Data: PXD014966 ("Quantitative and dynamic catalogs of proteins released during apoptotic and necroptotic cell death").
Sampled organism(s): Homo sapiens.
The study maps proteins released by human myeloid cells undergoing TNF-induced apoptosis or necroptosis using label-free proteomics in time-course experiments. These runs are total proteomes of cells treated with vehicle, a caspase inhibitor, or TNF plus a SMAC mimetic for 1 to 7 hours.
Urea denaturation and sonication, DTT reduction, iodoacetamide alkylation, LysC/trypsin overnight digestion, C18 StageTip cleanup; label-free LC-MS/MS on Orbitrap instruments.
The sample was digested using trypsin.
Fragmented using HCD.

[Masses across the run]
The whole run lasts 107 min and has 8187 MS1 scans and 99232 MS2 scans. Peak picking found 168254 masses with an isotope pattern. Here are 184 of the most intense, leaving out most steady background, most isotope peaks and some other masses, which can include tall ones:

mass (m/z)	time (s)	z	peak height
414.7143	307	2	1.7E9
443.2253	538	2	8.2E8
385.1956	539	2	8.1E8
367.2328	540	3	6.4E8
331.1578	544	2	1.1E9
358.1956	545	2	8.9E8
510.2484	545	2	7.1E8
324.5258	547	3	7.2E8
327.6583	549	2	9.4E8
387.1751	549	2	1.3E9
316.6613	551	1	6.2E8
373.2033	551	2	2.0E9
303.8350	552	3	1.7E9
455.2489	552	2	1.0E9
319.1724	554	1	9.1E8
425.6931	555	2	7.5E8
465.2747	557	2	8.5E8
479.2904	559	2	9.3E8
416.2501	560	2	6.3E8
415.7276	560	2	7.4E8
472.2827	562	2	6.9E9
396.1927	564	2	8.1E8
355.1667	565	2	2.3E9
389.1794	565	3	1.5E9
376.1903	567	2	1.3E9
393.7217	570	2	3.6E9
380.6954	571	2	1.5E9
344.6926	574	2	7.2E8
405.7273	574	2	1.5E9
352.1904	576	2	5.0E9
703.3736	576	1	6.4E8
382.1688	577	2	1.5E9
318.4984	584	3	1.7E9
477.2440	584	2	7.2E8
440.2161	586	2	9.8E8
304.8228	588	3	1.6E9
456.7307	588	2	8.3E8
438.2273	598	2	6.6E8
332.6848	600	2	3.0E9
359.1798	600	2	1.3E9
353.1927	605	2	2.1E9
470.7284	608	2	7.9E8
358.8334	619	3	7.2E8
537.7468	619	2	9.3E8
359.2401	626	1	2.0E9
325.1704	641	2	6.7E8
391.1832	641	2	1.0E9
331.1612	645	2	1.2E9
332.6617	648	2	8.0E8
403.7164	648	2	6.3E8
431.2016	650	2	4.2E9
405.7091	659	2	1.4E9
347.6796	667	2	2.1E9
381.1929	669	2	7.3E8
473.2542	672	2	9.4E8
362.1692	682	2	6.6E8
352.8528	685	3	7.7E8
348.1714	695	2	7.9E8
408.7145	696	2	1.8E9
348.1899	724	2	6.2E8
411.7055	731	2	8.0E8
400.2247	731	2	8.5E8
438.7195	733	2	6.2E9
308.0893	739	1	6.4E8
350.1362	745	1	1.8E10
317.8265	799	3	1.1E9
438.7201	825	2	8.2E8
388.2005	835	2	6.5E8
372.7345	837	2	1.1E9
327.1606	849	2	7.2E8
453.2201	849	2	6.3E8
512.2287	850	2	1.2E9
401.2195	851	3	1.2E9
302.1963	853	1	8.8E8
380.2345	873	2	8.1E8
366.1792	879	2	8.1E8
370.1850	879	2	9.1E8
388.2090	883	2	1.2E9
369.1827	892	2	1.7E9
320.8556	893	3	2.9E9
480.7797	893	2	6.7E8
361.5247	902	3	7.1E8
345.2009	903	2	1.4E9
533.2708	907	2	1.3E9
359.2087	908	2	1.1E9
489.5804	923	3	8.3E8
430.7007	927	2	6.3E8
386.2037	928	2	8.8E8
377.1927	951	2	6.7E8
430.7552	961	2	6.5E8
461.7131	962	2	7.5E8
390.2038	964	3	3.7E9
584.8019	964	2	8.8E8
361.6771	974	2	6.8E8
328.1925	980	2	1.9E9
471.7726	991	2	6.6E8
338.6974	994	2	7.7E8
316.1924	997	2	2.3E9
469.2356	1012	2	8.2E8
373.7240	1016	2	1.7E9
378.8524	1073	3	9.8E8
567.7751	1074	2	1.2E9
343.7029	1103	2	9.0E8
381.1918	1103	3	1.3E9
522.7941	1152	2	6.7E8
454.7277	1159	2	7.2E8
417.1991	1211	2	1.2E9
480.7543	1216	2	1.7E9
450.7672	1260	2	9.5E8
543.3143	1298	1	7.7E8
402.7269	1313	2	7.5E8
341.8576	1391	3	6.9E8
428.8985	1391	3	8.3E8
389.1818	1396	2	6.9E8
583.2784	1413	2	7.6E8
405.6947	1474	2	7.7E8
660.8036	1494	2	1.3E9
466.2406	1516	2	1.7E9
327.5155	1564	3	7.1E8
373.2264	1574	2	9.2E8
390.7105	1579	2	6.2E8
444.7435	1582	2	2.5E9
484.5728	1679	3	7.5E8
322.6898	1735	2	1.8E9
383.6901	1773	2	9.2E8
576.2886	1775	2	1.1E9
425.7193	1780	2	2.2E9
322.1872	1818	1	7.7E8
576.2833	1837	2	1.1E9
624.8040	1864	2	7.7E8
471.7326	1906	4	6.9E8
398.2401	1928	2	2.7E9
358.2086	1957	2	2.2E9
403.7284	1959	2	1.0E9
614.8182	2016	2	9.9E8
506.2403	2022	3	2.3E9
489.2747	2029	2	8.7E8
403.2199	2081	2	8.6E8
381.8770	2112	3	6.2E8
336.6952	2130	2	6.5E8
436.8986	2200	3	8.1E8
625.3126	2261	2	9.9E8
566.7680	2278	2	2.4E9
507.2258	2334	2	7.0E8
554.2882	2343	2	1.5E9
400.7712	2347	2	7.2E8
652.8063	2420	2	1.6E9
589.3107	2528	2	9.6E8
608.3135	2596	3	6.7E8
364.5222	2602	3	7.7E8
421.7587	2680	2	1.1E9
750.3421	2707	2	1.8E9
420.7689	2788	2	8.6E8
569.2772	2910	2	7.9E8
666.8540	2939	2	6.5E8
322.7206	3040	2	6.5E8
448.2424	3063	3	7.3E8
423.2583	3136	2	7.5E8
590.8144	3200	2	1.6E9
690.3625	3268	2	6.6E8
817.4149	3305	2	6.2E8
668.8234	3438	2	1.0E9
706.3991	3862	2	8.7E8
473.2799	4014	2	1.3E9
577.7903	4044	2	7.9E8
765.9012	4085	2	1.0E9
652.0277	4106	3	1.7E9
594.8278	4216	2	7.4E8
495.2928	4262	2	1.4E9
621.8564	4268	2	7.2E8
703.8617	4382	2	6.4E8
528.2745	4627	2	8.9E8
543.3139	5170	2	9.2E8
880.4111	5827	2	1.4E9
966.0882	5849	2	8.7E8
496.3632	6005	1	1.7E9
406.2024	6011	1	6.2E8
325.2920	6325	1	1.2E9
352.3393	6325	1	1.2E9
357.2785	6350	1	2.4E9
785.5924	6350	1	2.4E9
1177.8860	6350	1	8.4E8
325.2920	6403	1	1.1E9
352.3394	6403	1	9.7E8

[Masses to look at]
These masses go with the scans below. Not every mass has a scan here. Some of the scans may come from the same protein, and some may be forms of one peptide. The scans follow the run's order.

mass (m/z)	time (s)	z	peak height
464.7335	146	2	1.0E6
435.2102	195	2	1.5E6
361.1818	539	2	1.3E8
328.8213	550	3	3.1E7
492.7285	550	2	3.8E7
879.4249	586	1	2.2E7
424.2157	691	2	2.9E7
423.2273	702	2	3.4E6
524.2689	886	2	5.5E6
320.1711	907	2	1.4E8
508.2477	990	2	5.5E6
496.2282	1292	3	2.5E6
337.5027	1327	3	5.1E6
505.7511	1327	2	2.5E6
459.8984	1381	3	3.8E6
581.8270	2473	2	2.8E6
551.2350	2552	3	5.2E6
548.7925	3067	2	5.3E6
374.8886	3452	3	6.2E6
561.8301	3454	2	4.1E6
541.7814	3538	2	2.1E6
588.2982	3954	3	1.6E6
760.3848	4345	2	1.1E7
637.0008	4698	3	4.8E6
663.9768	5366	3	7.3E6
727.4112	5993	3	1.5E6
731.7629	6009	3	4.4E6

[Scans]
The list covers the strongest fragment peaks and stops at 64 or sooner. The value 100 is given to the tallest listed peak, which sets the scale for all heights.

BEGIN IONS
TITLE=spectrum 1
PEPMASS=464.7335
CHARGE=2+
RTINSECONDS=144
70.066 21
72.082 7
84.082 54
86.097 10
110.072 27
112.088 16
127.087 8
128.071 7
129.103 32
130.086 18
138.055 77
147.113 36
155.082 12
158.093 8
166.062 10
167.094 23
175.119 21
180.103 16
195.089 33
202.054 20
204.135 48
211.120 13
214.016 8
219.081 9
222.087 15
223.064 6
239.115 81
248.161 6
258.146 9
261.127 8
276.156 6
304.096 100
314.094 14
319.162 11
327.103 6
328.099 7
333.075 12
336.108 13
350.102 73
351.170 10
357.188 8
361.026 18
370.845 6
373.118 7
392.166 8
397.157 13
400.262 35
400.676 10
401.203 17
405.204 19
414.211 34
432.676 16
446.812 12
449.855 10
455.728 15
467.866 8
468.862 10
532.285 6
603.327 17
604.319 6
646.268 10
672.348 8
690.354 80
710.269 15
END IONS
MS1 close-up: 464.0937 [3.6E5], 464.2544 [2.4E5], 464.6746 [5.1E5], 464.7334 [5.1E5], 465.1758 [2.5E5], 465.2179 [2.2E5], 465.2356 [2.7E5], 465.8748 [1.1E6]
Peptide matches:
  THSAQTGAR (confidence 0.99)
Explained peaks: 110.072 (imm H); 112.088 (imm R-NH3); 158.093 (y1-NH3); 175.119 (y1); 211.120 (a2); 239.115 (b2); 405.204 (y8-H2O 2+); 414.211 (y8 2+); 455.728 (p-H2O 2+); 532.285 (y5); 603.327 (y6); 672.348 (y7-H2O); 690.354 (y7)

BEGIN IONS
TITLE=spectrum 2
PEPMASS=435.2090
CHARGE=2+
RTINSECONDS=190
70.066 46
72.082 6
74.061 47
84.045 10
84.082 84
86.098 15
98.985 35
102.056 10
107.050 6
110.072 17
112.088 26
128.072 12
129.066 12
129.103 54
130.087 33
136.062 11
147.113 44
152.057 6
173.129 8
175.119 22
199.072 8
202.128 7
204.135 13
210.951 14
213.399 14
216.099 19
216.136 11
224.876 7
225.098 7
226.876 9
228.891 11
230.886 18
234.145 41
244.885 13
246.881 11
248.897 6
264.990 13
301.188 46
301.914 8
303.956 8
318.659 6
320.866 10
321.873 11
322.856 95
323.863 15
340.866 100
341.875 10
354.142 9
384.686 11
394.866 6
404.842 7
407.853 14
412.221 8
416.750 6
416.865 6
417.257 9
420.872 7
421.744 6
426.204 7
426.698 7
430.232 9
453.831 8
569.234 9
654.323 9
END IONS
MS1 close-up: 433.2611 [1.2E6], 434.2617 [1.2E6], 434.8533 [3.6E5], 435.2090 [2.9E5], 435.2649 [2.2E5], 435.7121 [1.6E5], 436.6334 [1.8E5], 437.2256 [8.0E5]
Peptide matches:
  TNSHEPGK (confidence 0.99)
Explained peaks: 70.066 (imm P); 74.061 (a1); 84.045 (imm E-H2O); 84.082 (imm K-NH3); 102.056 (imm E); 110.072 (imm H); 129.103 (y1-H2O); 130.087 (y1-NH3); 147.113 (y1); 199.072 (b2-NH3); 204.135 (y2); 216.099 (b2); 301.188 (y3); 318.659 (y6-H2O 2+); 354.142 (int(SHE)); 384.686 (y7 2+); 412.221 (y4-H2O); 426.204 (p-H2O 2+); 426.698 (p-NH3 2+); 430.232 (y4); 569.234 (b5); 654.323 (y6)

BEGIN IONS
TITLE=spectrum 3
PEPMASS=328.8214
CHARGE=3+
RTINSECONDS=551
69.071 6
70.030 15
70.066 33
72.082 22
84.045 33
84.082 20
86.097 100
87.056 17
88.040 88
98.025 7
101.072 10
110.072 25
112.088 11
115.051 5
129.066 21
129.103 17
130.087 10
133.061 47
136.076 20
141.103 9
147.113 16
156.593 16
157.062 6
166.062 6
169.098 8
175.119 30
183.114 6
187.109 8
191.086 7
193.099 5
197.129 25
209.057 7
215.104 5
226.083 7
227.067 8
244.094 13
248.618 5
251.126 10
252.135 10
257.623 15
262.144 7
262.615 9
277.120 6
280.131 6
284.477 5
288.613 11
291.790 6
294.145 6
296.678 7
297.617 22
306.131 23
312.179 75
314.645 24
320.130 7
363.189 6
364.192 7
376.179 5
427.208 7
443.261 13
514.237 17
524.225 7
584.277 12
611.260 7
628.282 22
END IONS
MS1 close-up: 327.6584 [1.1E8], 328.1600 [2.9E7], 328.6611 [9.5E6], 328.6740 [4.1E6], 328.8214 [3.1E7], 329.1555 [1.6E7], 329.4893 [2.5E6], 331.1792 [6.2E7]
Peptide matches:
  DQINSDHR (confidence 0.99)
Explained peaks: 84.045 (imm Q-NH3); 86.097 (imm L/I); 87.056 (imm N); 88.040 (a1); 101.072 (imm Q); 110.072 (imm H); 112.088 (imm R-NH3); 156.593 (y2 2+); 175.119 (y1); 226.083 (b2-H2O); 227.067 (b2-NH3); 244.094 (b2); 248.618 (y4-H2O 2+); 257.623 (y4 2+); 306.131 (y5-NH3 2+); 312.179 (y2); 314.645 (y5 2+); 427.208 (y3); 514.237 (y4); 611.260 (y5-NH3); 628.282 (y5)

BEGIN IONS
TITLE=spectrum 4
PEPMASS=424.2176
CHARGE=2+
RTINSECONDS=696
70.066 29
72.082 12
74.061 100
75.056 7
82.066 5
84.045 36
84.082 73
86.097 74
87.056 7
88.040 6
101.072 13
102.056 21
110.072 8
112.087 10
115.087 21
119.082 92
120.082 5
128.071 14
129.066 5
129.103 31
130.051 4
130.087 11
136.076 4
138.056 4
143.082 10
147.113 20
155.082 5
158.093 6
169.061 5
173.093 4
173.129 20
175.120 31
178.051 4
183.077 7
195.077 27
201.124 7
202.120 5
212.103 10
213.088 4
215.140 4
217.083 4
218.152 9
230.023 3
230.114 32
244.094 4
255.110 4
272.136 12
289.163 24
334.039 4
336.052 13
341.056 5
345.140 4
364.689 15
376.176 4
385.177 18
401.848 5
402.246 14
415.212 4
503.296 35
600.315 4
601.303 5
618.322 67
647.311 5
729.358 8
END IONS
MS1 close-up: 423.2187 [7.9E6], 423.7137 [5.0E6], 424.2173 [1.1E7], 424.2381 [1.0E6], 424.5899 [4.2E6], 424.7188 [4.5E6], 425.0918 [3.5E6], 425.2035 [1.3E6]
Peptide matches:
  TQDTINR (confidence 0.99)
Explained peaks: 74.061 (a1); 84.045 (imm Q-NH3); 86.097 (imm L/I); 87.056 (imm N); 88.040 (imm D); 101.072 (imm Q); 112.087 (imm R-NH3); 158.093 (y1-NH3); 175.120 (y1); 202.120 (a2); 212.103 (b2-H2O); 213.088 (b2-NH3); 215.140 (int(TI)); 217.083 (int(DT)); 230.114 (b2); 244.094 (int(QD)); 272.136 (y2-NH3); 289.163 (y2); 345.140 (b3); 364.689 (y6-H2O 2+); 402.246 (y3); 415.212 (p-H2O 2+); 503.296 (y4); 600.315 (y5-H2O); 618.322 (y5); 729.358 (y6-NH3)

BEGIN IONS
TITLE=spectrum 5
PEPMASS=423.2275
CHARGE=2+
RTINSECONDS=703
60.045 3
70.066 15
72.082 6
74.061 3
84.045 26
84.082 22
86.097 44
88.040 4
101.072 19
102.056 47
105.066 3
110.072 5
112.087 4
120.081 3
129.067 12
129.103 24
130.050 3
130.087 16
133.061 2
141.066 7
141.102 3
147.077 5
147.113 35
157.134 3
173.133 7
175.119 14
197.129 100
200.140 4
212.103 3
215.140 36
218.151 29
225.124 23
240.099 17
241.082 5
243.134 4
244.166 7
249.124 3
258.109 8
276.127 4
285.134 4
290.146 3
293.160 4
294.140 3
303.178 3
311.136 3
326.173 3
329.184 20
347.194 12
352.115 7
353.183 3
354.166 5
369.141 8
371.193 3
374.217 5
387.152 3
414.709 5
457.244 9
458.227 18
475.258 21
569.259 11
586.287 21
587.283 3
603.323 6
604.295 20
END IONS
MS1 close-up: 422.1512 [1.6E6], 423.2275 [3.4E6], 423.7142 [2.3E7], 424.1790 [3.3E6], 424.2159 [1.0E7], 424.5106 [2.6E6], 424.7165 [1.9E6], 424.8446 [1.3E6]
Peptide matches:
  ELQTAQR (confidence 0.90)
Explained peaks: 74.061 (imm T); 84.045 (imm E-H2O); 86.097 (imm L/I); 101.072 (imm Q); 102.056 (a1); 112.087 (imm R-NH3); 175.119 (y1); 215.140 (a2); 225.124 (b2-H2O); 243.134 (b2); 293.160 (y5-H2O 2+); 303.178 (y2); 353.183 (b3-H2O); 354.166 (b3-NH3); 371.193 (b3); 374.217 (y3); 603.323 (y5)

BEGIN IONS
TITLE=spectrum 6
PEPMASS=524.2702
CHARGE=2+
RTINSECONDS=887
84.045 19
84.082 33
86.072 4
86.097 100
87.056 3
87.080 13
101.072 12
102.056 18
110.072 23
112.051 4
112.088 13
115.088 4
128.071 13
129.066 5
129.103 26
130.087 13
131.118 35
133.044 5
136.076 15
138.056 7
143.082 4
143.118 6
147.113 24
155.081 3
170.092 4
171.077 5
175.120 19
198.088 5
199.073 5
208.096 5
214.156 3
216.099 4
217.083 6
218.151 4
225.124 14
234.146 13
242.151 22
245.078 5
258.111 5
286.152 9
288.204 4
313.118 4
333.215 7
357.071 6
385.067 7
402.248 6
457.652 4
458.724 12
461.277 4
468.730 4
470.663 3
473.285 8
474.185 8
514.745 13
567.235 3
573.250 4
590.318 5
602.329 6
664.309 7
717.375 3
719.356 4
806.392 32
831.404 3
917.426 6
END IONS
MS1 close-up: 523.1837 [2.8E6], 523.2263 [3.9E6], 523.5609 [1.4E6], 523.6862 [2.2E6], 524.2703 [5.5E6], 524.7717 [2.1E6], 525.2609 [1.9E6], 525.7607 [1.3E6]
Peptide matches:
  LQSEEQVSK (confidence 0.99)
Explained peaks: 84.045 (imm E-H2O); 84.082 (imm K-NH3); 86.097 (imm L/I); 101.072 (imm Q); 102.056 (imm E); 129.103 (y1-H2O); 130.087 (y1-NH3); 147.113 (y1); 214.156 (a2); 225.124 (b2-NH3); 234.146 (y2); 242.151 (b2); 333.215 (y3); 458.724 (y8-H2O 2+); 461.277 (y4); 474.185 (int(QSEE)); 590.318 (y5); 719.356 (y6); 806.392 (y7); 917.426 (y8-NH3)

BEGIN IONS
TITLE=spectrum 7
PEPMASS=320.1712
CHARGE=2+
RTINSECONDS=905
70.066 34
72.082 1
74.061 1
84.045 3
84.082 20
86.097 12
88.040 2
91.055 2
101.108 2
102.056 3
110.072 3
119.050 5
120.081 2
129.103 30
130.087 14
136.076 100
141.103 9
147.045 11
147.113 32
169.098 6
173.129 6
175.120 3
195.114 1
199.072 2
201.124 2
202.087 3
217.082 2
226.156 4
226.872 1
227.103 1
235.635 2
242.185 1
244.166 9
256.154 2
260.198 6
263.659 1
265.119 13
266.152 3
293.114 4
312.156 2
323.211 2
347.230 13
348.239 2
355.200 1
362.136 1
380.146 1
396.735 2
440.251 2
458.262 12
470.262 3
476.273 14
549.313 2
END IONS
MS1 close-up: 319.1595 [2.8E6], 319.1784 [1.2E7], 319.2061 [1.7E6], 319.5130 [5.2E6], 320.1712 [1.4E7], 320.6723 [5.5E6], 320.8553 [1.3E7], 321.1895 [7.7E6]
Peptide matches: no peptide assigned

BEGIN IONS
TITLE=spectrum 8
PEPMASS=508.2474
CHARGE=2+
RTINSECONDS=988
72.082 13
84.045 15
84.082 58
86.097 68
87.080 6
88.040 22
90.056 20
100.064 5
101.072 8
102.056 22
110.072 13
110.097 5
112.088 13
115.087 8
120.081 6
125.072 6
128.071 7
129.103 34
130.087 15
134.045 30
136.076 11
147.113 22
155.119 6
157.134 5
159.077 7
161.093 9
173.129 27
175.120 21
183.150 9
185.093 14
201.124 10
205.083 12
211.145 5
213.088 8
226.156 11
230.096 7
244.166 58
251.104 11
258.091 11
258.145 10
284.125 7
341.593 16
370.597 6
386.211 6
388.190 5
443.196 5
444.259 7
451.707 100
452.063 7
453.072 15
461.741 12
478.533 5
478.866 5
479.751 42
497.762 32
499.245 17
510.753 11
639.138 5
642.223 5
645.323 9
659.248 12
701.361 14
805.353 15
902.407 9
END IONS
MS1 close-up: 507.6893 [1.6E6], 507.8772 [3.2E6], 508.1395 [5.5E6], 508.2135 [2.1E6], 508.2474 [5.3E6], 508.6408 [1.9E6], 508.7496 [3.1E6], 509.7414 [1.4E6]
Peptide matches:
  IPC[Carbamidomethyl]NSAEPK (confidence 0.99)
Explained peaks: 84.045 (imm E-H2O); 84.082 (imm K-NH3); 86.097 (imm L/I); 102.056 (imm E); 129.103 (y1-H2O); 130.087 (y1-NH3); 147.113 (y1); 183.150 (a2); 211.145 (b2); 226.156 (y2-H2O); 244.166 (y2); 443.196 (y8-NH3 2+); 451.707 (y8 2+); 499.245 (p-H2O 2+); 645.323 (y6); 659.248 (int(PC[Carbamidomethyl]NSAE)); 805.353 (y7); 902.407 (y8)

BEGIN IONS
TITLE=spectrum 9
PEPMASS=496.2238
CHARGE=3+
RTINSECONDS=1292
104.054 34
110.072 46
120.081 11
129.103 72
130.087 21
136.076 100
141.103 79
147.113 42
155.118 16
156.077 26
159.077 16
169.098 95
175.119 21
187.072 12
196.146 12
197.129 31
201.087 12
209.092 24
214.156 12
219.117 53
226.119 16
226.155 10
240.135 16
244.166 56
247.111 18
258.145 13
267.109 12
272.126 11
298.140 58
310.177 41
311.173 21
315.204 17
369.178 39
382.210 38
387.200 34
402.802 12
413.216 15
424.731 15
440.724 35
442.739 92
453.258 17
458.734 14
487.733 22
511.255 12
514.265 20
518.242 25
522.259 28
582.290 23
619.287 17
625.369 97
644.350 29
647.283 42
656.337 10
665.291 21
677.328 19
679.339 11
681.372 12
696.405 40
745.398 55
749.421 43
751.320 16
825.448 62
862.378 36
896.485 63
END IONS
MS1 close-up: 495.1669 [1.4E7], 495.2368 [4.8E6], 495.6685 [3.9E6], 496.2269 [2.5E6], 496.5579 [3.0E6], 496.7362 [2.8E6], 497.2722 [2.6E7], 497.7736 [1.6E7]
Peptide matches:
  RTEMEYYTHEK (confidence 0.99)
Explained peaks: 104.054 (imm M); 110.072 (imm H); 129.103 (y1-H2O); 130.087 (y1-NH3); 136.076 (imm Y); 147.113 (y1); 258.145 (y2-H2O); 387.200 (b3); 413.216 (y3); 514.265 (y4); 518.242 (b4); 619.287 (a5); 647.283 (b5); 677.328 (y5)

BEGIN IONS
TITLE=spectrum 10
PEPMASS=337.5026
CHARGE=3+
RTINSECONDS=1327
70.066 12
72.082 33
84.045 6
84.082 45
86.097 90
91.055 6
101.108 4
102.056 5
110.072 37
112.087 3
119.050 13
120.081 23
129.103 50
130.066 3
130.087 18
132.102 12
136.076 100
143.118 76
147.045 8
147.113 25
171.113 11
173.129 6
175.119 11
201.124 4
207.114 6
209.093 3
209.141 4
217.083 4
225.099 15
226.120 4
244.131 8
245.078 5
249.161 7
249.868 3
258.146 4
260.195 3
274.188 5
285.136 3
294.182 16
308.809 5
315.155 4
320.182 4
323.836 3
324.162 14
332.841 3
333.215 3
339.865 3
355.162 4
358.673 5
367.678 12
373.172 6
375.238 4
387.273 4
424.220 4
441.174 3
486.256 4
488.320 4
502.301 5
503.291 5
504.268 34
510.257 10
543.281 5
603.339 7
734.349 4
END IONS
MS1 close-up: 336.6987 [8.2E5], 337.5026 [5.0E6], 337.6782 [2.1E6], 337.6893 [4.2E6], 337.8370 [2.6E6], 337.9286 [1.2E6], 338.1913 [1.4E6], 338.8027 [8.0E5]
Peptide matches:
  YLSHSEFK (confidence 0.99)
Explained peaks: 84.045 (imm E-H2O); 84.082 (imm K-NH3); 86.097 (imm L/I); 101.108 (imm K); 102.056 (imm E); 110.072 (imm H); 120.081 (imm F); 129.103 (y1-H2O); 130.087 (y1-NH3); 136.076 (imm Y); 147.113 (y1); 173.129 (int(LS-CO)); 201.124 (int(LS)); 217.083 (int(SE)); 225.099 (int(SH)); 249.161 (a2); 294.182 (y2); 315.155 (y5-H2O 2+); 324.162 (y5 2+); 358.673 (y6-H2O 2+); 367.678 (y6 2+); 424.220 (y7 2+); 441.174 (int(SHSE)); 510.257 (y4); 734.349 (y6)

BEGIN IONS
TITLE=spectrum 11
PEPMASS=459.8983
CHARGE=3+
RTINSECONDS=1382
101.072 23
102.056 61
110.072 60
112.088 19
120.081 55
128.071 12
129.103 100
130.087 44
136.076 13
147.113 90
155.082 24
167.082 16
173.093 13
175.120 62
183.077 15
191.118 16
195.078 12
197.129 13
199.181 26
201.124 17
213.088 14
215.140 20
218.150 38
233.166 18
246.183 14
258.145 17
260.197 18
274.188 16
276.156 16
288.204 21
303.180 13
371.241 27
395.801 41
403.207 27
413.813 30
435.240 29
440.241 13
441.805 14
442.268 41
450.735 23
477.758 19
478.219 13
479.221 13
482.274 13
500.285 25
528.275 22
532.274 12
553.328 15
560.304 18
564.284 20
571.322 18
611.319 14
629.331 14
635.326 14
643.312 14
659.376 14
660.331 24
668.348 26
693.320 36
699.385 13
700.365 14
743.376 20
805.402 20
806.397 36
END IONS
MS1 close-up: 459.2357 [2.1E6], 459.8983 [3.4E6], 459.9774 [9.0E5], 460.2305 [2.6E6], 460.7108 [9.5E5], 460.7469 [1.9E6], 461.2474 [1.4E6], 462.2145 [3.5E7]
Peptide matches:
  LREETNAEM[Oxidation]LR (confidence 0.99)
Explained peaks: 102.056 (imm E); 112.088 (imm R-NH3); 175.120 (y1); 191.118 (b3-H2O 2+); 288.204 (y2); 371.241 (a3); 435.240 (y3); 500.285 (a4); 528.275 (b4); 564.284 (y4); 571.322 (y5-CH4SO); 611.319 (b5-H2O); 629.331 (b5); 635.326 (y5); 743.376 (b6)

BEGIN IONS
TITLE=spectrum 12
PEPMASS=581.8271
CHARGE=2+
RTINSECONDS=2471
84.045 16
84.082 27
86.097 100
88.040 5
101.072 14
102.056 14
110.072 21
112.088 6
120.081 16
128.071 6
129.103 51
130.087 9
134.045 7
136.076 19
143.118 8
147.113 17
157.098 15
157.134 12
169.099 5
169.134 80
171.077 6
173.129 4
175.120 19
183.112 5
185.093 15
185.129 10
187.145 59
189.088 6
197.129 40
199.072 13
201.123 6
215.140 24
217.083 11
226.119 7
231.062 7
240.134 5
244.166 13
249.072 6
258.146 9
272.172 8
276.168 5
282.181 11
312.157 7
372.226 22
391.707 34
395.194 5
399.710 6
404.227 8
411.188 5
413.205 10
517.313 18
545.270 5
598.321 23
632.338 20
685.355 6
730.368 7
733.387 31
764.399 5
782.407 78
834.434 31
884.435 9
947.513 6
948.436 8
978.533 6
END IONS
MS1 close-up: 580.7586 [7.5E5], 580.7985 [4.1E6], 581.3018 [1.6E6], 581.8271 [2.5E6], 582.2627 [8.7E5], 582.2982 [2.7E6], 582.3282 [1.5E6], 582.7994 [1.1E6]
Peptide matches:
  LAPVPSPEPQK (confidence 0.99)
Explained peaks: 84.045 (imm E-H2O); 84.082 (imm K-NH3); 86.097 (imm L/I); 101.072 (imm Q); 102.056 (imm E); 129.103 (y1-H2O); 130.087 (y1-NH3); 147.113 (y1); 157.134 (a2); 185.129 (b2); 258.146 (y2-NH3); 282.181 (b3); 372.226 (y3); 391.707 (y7 2+); 411.188 (int(PSPE)); 598.321 (y5); 685.355 (y6); 764.399 (y7-H2O); 782.407 (y7); 978.533 (y9)

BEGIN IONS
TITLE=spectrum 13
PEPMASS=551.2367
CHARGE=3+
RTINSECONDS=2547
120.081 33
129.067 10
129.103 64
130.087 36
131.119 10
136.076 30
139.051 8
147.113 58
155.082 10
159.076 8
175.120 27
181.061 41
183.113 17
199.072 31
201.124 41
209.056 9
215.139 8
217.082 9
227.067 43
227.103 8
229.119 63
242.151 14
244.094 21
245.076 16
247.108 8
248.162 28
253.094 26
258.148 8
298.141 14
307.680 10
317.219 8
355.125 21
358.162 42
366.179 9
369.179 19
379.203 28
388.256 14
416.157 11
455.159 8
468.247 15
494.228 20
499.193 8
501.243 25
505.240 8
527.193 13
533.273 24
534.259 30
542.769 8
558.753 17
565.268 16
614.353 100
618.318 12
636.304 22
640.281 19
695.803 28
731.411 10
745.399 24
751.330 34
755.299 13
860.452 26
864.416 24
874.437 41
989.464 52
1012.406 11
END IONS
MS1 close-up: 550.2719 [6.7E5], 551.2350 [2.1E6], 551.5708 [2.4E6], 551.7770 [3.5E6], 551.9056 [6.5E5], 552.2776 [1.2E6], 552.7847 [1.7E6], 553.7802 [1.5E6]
Peptide matches:
  EDQYDHLDAADMTK (confidence 0.99)
Explained peaks: 129.103 (y1-H2O); 130.087 (y1-NH3); 136.076 (imm Y); 147.113 (y1); 217.082 (a2); 227.067 (b2-H2O); 245.076 (b2); 248.162 (y2); 355.125 (b3-H2O); 366.179 (int(DHL)); 379.203 (y3); 416.157 (int(YDH)); 494.228 (y4); 501.243 (y9 2+); 558.753 (y10 2+); 565.268 (y5); 636.304 (y6); 640.281 (y11 2+); 695.803 (y12-NH3 2+); 751.330 (y7); 864.416 (y8)
Apparently also in the isolation window: IDEMPEAAVK/2 at m/z 551.78, with 229.119 (b2); 317.219 (y3); 358.162 (b3); 388.256 (y4); 614.353 (y6); 874.437 (y8); 989.464 (y9)

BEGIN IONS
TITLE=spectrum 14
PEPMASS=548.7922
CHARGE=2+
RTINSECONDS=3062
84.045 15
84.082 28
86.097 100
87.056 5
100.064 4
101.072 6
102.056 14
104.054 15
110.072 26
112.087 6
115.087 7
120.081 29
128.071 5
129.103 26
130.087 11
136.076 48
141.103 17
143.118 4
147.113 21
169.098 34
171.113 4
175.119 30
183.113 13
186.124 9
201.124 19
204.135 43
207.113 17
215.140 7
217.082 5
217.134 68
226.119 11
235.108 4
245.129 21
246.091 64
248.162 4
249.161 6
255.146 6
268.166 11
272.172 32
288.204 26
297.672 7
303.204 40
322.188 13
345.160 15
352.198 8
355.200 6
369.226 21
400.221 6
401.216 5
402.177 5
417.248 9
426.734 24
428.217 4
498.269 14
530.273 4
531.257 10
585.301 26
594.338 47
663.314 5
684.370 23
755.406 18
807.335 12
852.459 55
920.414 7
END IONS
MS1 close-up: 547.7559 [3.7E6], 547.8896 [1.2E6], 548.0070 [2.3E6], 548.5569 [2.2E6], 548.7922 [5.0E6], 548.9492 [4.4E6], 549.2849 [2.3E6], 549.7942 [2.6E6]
Peptide matches:
  PFPAVSPEPR (confidence 0.99)
Explained peaks: 84.045 (imm E-H2O); 102.056 (imm E); 112.087 (imm R-NH3); 120.081 (imm F); 175.119 (y1); 217.134 (a2); 245.129 (b2); 255.146 (y2-NH3); 268.166 (int(PAV)); 272.172 (y2); 355.200 (int(PAVS)); 401.216 (y3); 426.734 (y8 2+); 498.269 (y4); 585.301 (y5); 684.370 (y6); 755.406 (y7); 852.459 (y8)

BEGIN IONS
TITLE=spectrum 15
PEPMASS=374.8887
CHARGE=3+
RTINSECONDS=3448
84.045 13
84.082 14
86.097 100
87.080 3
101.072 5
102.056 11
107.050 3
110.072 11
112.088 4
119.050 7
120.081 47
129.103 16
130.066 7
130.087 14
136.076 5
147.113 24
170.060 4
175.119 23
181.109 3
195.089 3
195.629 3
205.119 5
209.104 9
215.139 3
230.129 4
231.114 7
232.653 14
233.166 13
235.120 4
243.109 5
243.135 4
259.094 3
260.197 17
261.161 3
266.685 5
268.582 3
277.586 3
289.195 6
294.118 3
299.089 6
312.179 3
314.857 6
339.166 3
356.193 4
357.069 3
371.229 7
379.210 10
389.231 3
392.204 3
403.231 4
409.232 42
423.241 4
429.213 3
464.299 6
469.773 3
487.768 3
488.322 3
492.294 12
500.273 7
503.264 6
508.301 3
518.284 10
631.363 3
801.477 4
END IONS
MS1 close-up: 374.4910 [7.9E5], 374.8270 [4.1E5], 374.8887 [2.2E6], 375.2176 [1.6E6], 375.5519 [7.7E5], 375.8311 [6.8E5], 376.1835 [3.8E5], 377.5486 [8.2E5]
Peptide matches:
  LAHGLLEELK (confidence 0.99)
Explained peaks: 84.045 (imm E-H2O); 84.082 (imm K-NH3); 86.097 (imm L/I); 102.056 (imm E); 110.072 (imm H); 129.103 (y1-H2O); 130.087 (y1-NH3); 147.113 (y1); 260.197 (y2); 371.229 (y3-H2O); 379.210 (b4); 464.299 (a5); 469.773 (y8 2+); 492.294 (b5); 500.273 (y4-H2O); 518.284 (y4); 631.363 (y5); 801.477 (y7)

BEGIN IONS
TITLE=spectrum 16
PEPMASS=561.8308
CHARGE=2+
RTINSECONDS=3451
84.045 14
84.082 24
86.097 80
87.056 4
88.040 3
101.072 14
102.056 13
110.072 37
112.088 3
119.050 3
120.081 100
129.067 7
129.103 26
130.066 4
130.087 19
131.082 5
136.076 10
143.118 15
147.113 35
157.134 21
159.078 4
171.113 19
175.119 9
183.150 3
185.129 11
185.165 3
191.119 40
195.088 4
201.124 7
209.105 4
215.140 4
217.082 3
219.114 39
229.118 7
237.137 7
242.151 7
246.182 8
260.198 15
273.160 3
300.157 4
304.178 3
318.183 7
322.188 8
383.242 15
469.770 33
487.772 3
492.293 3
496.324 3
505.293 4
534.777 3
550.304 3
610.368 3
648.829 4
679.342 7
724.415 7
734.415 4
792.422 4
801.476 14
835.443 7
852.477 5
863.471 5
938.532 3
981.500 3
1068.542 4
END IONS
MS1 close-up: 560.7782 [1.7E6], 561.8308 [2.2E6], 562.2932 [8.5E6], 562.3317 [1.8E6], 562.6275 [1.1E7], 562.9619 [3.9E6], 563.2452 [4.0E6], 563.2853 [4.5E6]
Same neutral mass as scan 15, in a different charge state and at about the same time. The peaks in common include that scan's b5, y1, y2, y7 and y8 2+.
Peptide matches:
  LAHGLLEELK (confidence 0.99)
Explained peaks: 84.045 (imm E-H2O); 84.082 (imm K-NH3); 86.097 (imm L/I); 102.056 (imm E); 110.072 (imm H); 129.103 (y1-H2O); 130.087 (y1-NH3); 147.113 (y1); 157.134 (a2); 185.129 (b2); 260.198 (y2); 304.178 (b3-H2O); 322.188 (b3); 469.770 (y8 2+); 492.293 (b5); 505.293 (y9 2+); 734.415 (b7); 801.476 (y7); 863.471 (b8); 938.532 (y8)
Apparently also in the isolation window: FAVALDSEQNNIHVK/3 at m/z 562.29, with 219.114 (b2); 246.182 (y2); 318.183 (b3); 383.242 (y3); 496.324 (y4); 610.368 (y5); 724.415 (y6); 1068.542 (y9)

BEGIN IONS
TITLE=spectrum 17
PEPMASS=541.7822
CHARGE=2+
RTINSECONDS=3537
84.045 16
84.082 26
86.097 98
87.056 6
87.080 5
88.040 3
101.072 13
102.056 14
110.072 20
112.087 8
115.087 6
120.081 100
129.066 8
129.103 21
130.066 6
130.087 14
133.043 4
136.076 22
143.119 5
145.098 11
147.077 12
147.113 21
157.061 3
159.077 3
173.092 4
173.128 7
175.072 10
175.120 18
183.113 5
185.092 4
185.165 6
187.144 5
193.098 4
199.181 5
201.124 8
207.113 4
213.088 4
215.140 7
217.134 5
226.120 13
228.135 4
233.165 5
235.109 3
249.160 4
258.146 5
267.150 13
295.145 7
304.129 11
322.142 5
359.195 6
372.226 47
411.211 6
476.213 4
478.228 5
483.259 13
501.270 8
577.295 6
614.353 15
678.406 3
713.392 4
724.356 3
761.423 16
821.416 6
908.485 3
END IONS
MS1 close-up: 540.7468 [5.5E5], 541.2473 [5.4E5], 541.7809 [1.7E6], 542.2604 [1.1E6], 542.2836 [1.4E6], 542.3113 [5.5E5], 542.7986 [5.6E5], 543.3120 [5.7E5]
Peptide matches:
  SSFFIEPQK (confidence 0.99)
Explained peaks: 84.045 (imm E-H2O); 84.082 (imm K-NH3); 86.097 (imm L/I); 101.072 (imm Q); 102.056 (imm E); 120.081 (imm F); 129.103 (y1-H2O); 130.087 (y1-NH3); 147.077 (a2); 147.113 (y1); 157.061 (b2-H2O); 175.072 (b2); 207.113 (int(SF-CO)); 226.120 (int(PQ)); 235.109 (int(SF)); 258.146 (y2-NH3); 267.150 (int(FF-CO)); 295.145 (int(FF)); 304.129 (b3-H2O); 322.142 (b3); 372.226 (y3); 483.259 (y4-H2O); 501.270 (y4); 614.353 (y5); 761.423 (y6); 908.485 (y7)

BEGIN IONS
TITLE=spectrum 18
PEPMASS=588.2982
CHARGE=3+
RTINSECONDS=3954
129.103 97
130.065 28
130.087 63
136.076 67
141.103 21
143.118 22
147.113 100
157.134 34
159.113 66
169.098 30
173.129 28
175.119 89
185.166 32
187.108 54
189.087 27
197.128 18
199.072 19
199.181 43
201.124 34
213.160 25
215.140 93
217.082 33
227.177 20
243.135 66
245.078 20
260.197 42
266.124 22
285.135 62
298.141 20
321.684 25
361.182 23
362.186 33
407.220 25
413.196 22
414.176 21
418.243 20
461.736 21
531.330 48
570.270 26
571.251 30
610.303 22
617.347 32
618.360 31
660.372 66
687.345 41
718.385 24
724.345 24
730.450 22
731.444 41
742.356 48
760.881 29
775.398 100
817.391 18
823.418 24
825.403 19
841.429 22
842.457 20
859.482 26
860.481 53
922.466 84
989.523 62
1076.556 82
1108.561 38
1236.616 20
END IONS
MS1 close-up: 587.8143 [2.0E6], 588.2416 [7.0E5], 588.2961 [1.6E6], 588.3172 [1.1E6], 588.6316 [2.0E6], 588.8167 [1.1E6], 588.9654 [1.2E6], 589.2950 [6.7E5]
Peptide matches:
  LEFHQSVFDELRDK (confidence 0.99)
Explained peaks: 129.103 (y1-H2O); 130.087 (y1-NH3); 147.113 (y1); 215.140 (a2); 243.135 (b2); 321.684 (y5-H2O 2+); 413.196 (int(FHQ)); 414.176 (int(EFH)); 418.243 (y3); 461.736 (y7 2+); 531.330 (y4); 610.303 (y10-NH3 2+); 660.372 (y5); 687.345 (y11 2+); 724.345 (b6-H2O); 742.356 (b6); 760.881 (y12 2+); 775.398 (y6); 823.418 (b7-H2O); 825.403 (y13 2+); 841.429 (b7); 922.466 (y7); 1108.561 (y9); 1236.616 (y10)

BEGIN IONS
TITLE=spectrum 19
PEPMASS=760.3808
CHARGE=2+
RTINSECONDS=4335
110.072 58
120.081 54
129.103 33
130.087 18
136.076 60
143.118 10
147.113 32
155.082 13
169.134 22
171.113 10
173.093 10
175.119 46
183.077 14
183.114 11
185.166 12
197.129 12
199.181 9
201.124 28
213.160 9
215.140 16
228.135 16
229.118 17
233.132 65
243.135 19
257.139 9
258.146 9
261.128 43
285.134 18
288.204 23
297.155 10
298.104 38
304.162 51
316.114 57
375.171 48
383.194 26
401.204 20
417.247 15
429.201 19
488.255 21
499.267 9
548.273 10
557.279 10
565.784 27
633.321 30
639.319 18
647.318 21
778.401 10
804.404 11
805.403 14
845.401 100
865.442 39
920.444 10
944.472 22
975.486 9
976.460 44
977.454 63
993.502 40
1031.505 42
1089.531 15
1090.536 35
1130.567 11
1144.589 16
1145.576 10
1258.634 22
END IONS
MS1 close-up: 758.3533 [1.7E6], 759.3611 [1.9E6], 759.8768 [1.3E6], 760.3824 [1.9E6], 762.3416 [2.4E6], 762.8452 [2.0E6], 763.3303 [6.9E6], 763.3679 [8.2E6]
Against scan 18, the neutral mass is about 243.13 Da lighter. The peaks in common include that scan's b2. Moved by the same mass: scan 18's y3 to 175.119 (y1 here), y4 to 288.204 (y2 here), y5 to 417.247 (y3 here), y9 to 865.442 (y7 here), y10 to 993.502 (y8 here).
Peptide matches:
  LEFHQSVFDELR (confidence 0.99)
Explained peaks: 110.072 (imm H); 120.081 (imm F); 175.119 (y1); 215.140 (a2); 243.135 (b2); 288.204 (y2); 417.247 (y3); 565.784 (y9 2+); 639.319 (y10 2+); 865.442 (y7); 975.486 (y8-H2O); 993.502 (y8); 1130.567 (y9)
Apparently also in the isolation window: M[Oxidation]INLSVPDTIDER/2 at m/z 759.88, with 261.128 (b2); 304.162 (y2); 375.171 (b3); 488.255 (b4); 633.321 (y5); 845.401 (y7); 944.472 (y8); 1031.505 (y9); 1144.589 (y10); 1258.634 (y11)

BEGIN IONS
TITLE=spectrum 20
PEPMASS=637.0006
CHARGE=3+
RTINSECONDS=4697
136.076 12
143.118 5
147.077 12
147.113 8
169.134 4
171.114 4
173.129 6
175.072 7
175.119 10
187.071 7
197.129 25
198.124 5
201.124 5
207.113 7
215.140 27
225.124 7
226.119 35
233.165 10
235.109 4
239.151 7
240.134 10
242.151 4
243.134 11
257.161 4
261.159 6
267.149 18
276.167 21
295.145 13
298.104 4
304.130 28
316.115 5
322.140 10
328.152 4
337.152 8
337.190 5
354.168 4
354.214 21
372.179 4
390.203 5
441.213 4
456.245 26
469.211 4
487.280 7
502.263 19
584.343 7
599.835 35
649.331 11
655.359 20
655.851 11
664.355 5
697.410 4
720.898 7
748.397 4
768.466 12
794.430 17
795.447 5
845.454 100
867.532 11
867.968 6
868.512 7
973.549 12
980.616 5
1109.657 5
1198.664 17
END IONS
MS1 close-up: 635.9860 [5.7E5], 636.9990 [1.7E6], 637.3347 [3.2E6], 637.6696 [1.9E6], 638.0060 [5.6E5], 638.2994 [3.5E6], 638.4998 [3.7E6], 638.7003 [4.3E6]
Against scan 17, this peptide measures about 826.43 Da heavier. Shared peaks include that scan's b2 and b3. Shifted by that mass: scan 17's y1 to 973.549 (y8 here), y3 to 1198.664 (y10 here).
Peptide matches:
  SSFFIEPQKPVFPETR (confidence 0.99)
Explained peaks: 147.077 (a2); 169.134 (int(PV-CO)); 175.072 (b2); 175.119 (y1); 197.129 (int(PV)); 198.124 (int(PQ-CO)); 207.113 (int(SF-CO)); 215.140 (int(IE-CO)); 225.124 (int(IE-H2O)); 226.119 (int(PQ)); 233.165 (int(FI-CO)); 235.109 (int(SF)); 243.134 (int(IE)); 257.161 (int(QK)); 261.159 (int(FI)); 267.149 (int(FF-CO)); 276.167 (y2); 295.145 (int(FF)); 304.130 (b3-H2O); 322.140 (b3); 328.152 (int(PET)); 354.214 (int(PQK)); 390.203 (int(FIE)); 441.213 (a4); 469.211 (b4); 487.280 (y8 2+); 502.263 (y4); 599.835 (y10 2+); 649.331 (y5); 664.355 (y11 2+); 697.410 (int(PQKPVF)); 720.898 (y12 2+); 748.397 (y6); 794.430 (y13 2+); 845.454 (y7); 867.968 (y14 2+); 973.549 (y8); 1198.664 (y10)

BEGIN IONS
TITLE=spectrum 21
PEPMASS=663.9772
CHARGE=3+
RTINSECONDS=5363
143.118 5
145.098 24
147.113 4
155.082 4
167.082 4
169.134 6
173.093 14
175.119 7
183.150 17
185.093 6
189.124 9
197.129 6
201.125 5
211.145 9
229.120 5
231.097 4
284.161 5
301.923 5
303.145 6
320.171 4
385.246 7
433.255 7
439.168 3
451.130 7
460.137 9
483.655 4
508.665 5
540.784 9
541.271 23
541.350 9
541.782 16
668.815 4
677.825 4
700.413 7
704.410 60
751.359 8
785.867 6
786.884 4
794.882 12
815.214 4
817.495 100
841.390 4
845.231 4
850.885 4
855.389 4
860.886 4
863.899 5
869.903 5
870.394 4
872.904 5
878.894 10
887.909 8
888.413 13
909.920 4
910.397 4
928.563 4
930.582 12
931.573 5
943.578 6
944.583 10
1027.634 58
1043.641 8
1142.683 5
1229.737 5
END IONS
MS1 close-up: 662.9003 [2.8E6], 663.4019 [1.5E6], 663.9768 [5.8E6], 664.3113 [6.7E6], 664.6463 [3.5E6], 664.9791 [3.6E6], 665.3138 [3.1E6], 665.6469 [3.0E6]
Peptide matches: no reliable match

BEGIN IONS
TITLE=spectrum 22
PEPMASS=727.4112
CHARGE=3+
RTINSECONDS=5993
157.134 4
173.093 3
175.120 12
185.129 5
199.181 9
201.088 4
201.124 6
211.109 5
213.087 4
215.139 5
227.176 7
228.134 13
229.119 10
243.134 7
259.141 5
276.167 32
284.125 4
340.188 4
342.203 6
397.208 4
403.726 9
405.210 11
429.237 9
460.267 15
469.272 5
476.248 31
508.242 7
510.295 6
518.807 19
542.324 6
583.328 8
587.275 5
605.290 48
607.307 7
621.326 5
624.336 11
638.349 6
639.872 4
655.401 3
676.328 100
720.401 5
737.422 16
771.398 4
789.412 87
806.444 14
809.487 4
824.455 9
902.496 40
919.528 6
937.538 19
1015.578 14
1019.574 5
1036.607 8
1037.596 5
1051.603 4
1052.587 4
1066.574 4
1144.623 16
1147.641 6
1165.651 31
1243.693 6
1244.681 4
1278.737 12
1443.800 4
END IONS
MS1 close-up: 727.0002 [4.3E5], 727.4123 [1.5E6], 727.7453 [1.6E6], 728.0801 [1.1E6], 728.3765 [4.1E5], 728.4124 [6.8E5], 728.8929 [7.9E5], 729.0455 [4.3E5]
Peptide matches:
  VQGPELISLVELILAEAETR (confidence 0.99)
Explained peaks: 157.134 (int(LA-CO)); 173.093 (int(AE-CO)); 175.120 (y1); 185.129 (int(LA)); 199.181 (int(LI-CO)); 201.088 (int(AE)); 201.124 (int(IS)); 211.109 (b2-NH3); 215.139 (int(EL-CO)); 227.176 (int(LI)); 228.134 (b2); 229.119 (int(VE)); 243.134 (int(EL)); 259.141 (y2-NH3); 276.167 (y2); 284.125 (int(GPE)); 340.188 (int(PEL)); 342.203 (int(LVE)); 397.208 (int(GPEL)); 405.210 (y3); 429.237 (int(SLVE)); 476.248 (y4); 587.275 (y5-H2O); 605.290 (y5); 607.307 (b6-NH3); 624.336 (b6); 676.328 (y6); 720.401 (b7-NH3); 737.422 (b7); 771.398 (y7-H2O); 789.412 (y7); 806.444 (b8-H2O); 824.455 (b8); 902.496 (y8); 919.528 (b9-H2O); 937.538 (b9); 1015.578 (y9); 1019.574 (b10-NH3); 1036.607 (b10); 1144.623 (y10); 1147.641 (b11-H2O); 1165.651 (b11); 1243.693 (y11); 1278.737 (b12); 1443.800 (y13)

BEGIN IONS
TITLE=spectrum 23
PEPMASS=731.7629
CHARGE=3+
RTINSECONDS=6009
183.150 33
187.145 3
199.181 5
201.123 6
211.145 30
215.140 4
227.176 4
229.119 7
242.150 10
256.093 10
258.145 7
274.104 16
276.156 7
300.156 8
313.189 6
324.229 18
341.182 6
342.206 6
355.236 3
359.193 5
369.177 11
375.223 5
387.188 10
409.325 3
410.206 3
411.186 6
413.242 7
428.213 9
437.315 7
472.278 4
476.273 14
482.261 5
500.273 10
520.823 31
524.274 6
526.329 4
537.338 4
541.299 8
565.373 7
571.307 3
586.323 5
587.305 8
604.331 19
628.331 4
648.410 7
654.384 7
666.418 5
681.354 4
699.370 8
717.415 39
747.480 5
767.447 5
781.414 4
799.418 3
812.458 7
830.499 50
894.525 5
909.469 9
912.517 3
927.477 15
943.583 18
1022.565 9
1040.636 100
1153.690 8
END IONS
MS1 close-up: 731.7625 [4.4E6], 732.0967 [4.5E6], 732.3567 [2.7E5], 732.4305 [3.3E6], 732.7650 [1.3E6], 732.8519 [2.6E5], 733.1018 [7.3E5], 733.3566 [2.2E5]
Peptide matches:
  GDTLLQALDLLPLLIQTVEK (confidence 0.99)
Explained peaks: 183.150 (int(LP-CO)); 187.145 (int(TL-CO)); 199.181 (int(LL-CO)); 201.123 (int(TV)); 211.145 (int(LP)); 215.140 (int(TL)); 227.176 (int(LL)); 229.119 (int(LD)); 242.150 (int(LQ)); 256.093 (b3-H2O); 258.145 (y2-H2O); 274.104 (b3); 276.156 (y2); 300.156 (int(ALD)); 313.189 (int(LQA)); 324.229 (int(LLP)); 355.236 (int(LLQ)); 359.193 (a4); 369.177 (b4-H2O); 375.223 (y3); 387.188 (b4); 413.242 (int(ALDL)); 428.213 (int(QALD)); 437.315 (int(LLPL)); 472.278 (a5); 476.273 (y4); 482.261 (b5-H2O); 500.273 (b5); 520.823 (y9 2+); 565.373 (int(PLLIQ)); 586.323 (y5-H2O); 587.305 (y5-NH3); 604.331 (y5); 628.331 (b6); 666.418 (int(PLLIQT)); 681.354 (b7-H2O); 699.370 (b7); 717.415 (y6); 812.458 (b8); 830.499 (y7); 909.469 (b9-H2O); 927.477 (b9); 943.583 (y8); 1040.636 (y9)

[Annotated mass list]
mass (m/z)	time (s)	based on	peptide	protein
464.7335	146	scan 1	THSAQTGAR	DDX54
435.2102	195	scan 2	TNSHEPGK	MKRN2
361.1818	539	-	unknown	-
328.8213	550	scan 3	DQINSDHR	SF3A3
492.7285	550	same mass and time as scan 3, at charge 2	DQINSDHR	SF3A3
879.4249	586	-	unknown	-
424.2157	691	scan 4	TQDTINR	DDRGK1
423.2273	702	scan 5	ELQTAQR	INTS1
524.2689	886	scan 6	LQSEEQVSK	FCHO1
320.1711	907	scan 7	unknown	-
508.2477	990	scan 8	IPC[Carbamidomethyl]NSAEPK	CHAMP1
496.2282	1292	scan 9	RTEMEYYTHEK	LRIF1
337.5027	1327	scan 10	YLSHSEFK	GCN1
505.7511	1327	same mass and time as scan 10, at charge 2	YLSHSEFK	GCN1
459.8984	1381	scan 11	LREETNAEM[Oxidation]LR	GRAMD4
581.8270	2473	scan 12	LAPVPSPEPQK	CHAMP1
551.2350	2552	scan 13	EDQYDHLDAADMTK	HSPA4
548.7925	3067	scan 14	PFPAVSPEPR	CHAMP1
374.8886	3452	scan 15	LAHGLLEELK	GCN1
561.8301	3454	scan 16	LAHGLLEELK	GCN1
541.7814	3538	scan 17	SSFFIEPQK	CHAMP1
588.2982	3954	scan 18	LEFHQSVFDELRDK	NELFB
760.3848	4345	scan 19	LEFHQSVFDELR	NELFB
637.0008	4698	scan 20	SSFFIEPQKPVFPETR	CHAMP1
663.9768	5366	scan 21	unknown	-
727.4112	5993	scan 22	VQGPELISLVELILAEAETR	INTS1
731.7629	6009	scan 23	GDTLLQALDLLPLLIQTVEK	GCN1

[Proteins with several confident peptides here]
- Scans 5 and 22: 2 peptides of Integrator complex subunit 1 (INTS1, Q8N201). These scans cover residues 795-801 and 1727-1746 of its 2190 residues.
- Scans 8, 12, 14, 17 and 20: 5 peptides of Chromosome alignment-maintaining phosphoprotein 1 (CHAMP1, Q96JM3). These scans cover residues 117-125, 199-209, 292-301 and 482-497 of its 812 residues.
- Scans 10, 15, 16 and 23: 3 peptides of Stalled ribosome sensor GCN1 (GCN1, Q92616). These scans cover residues 252-259, 456-475 and 600-609 of its 2671 residues.
- Scans 18 and 19: 2 peptides of Negative elongation factor B (NELFB, Q8WX92). These scans cover residues 59-72 of its 580 residues.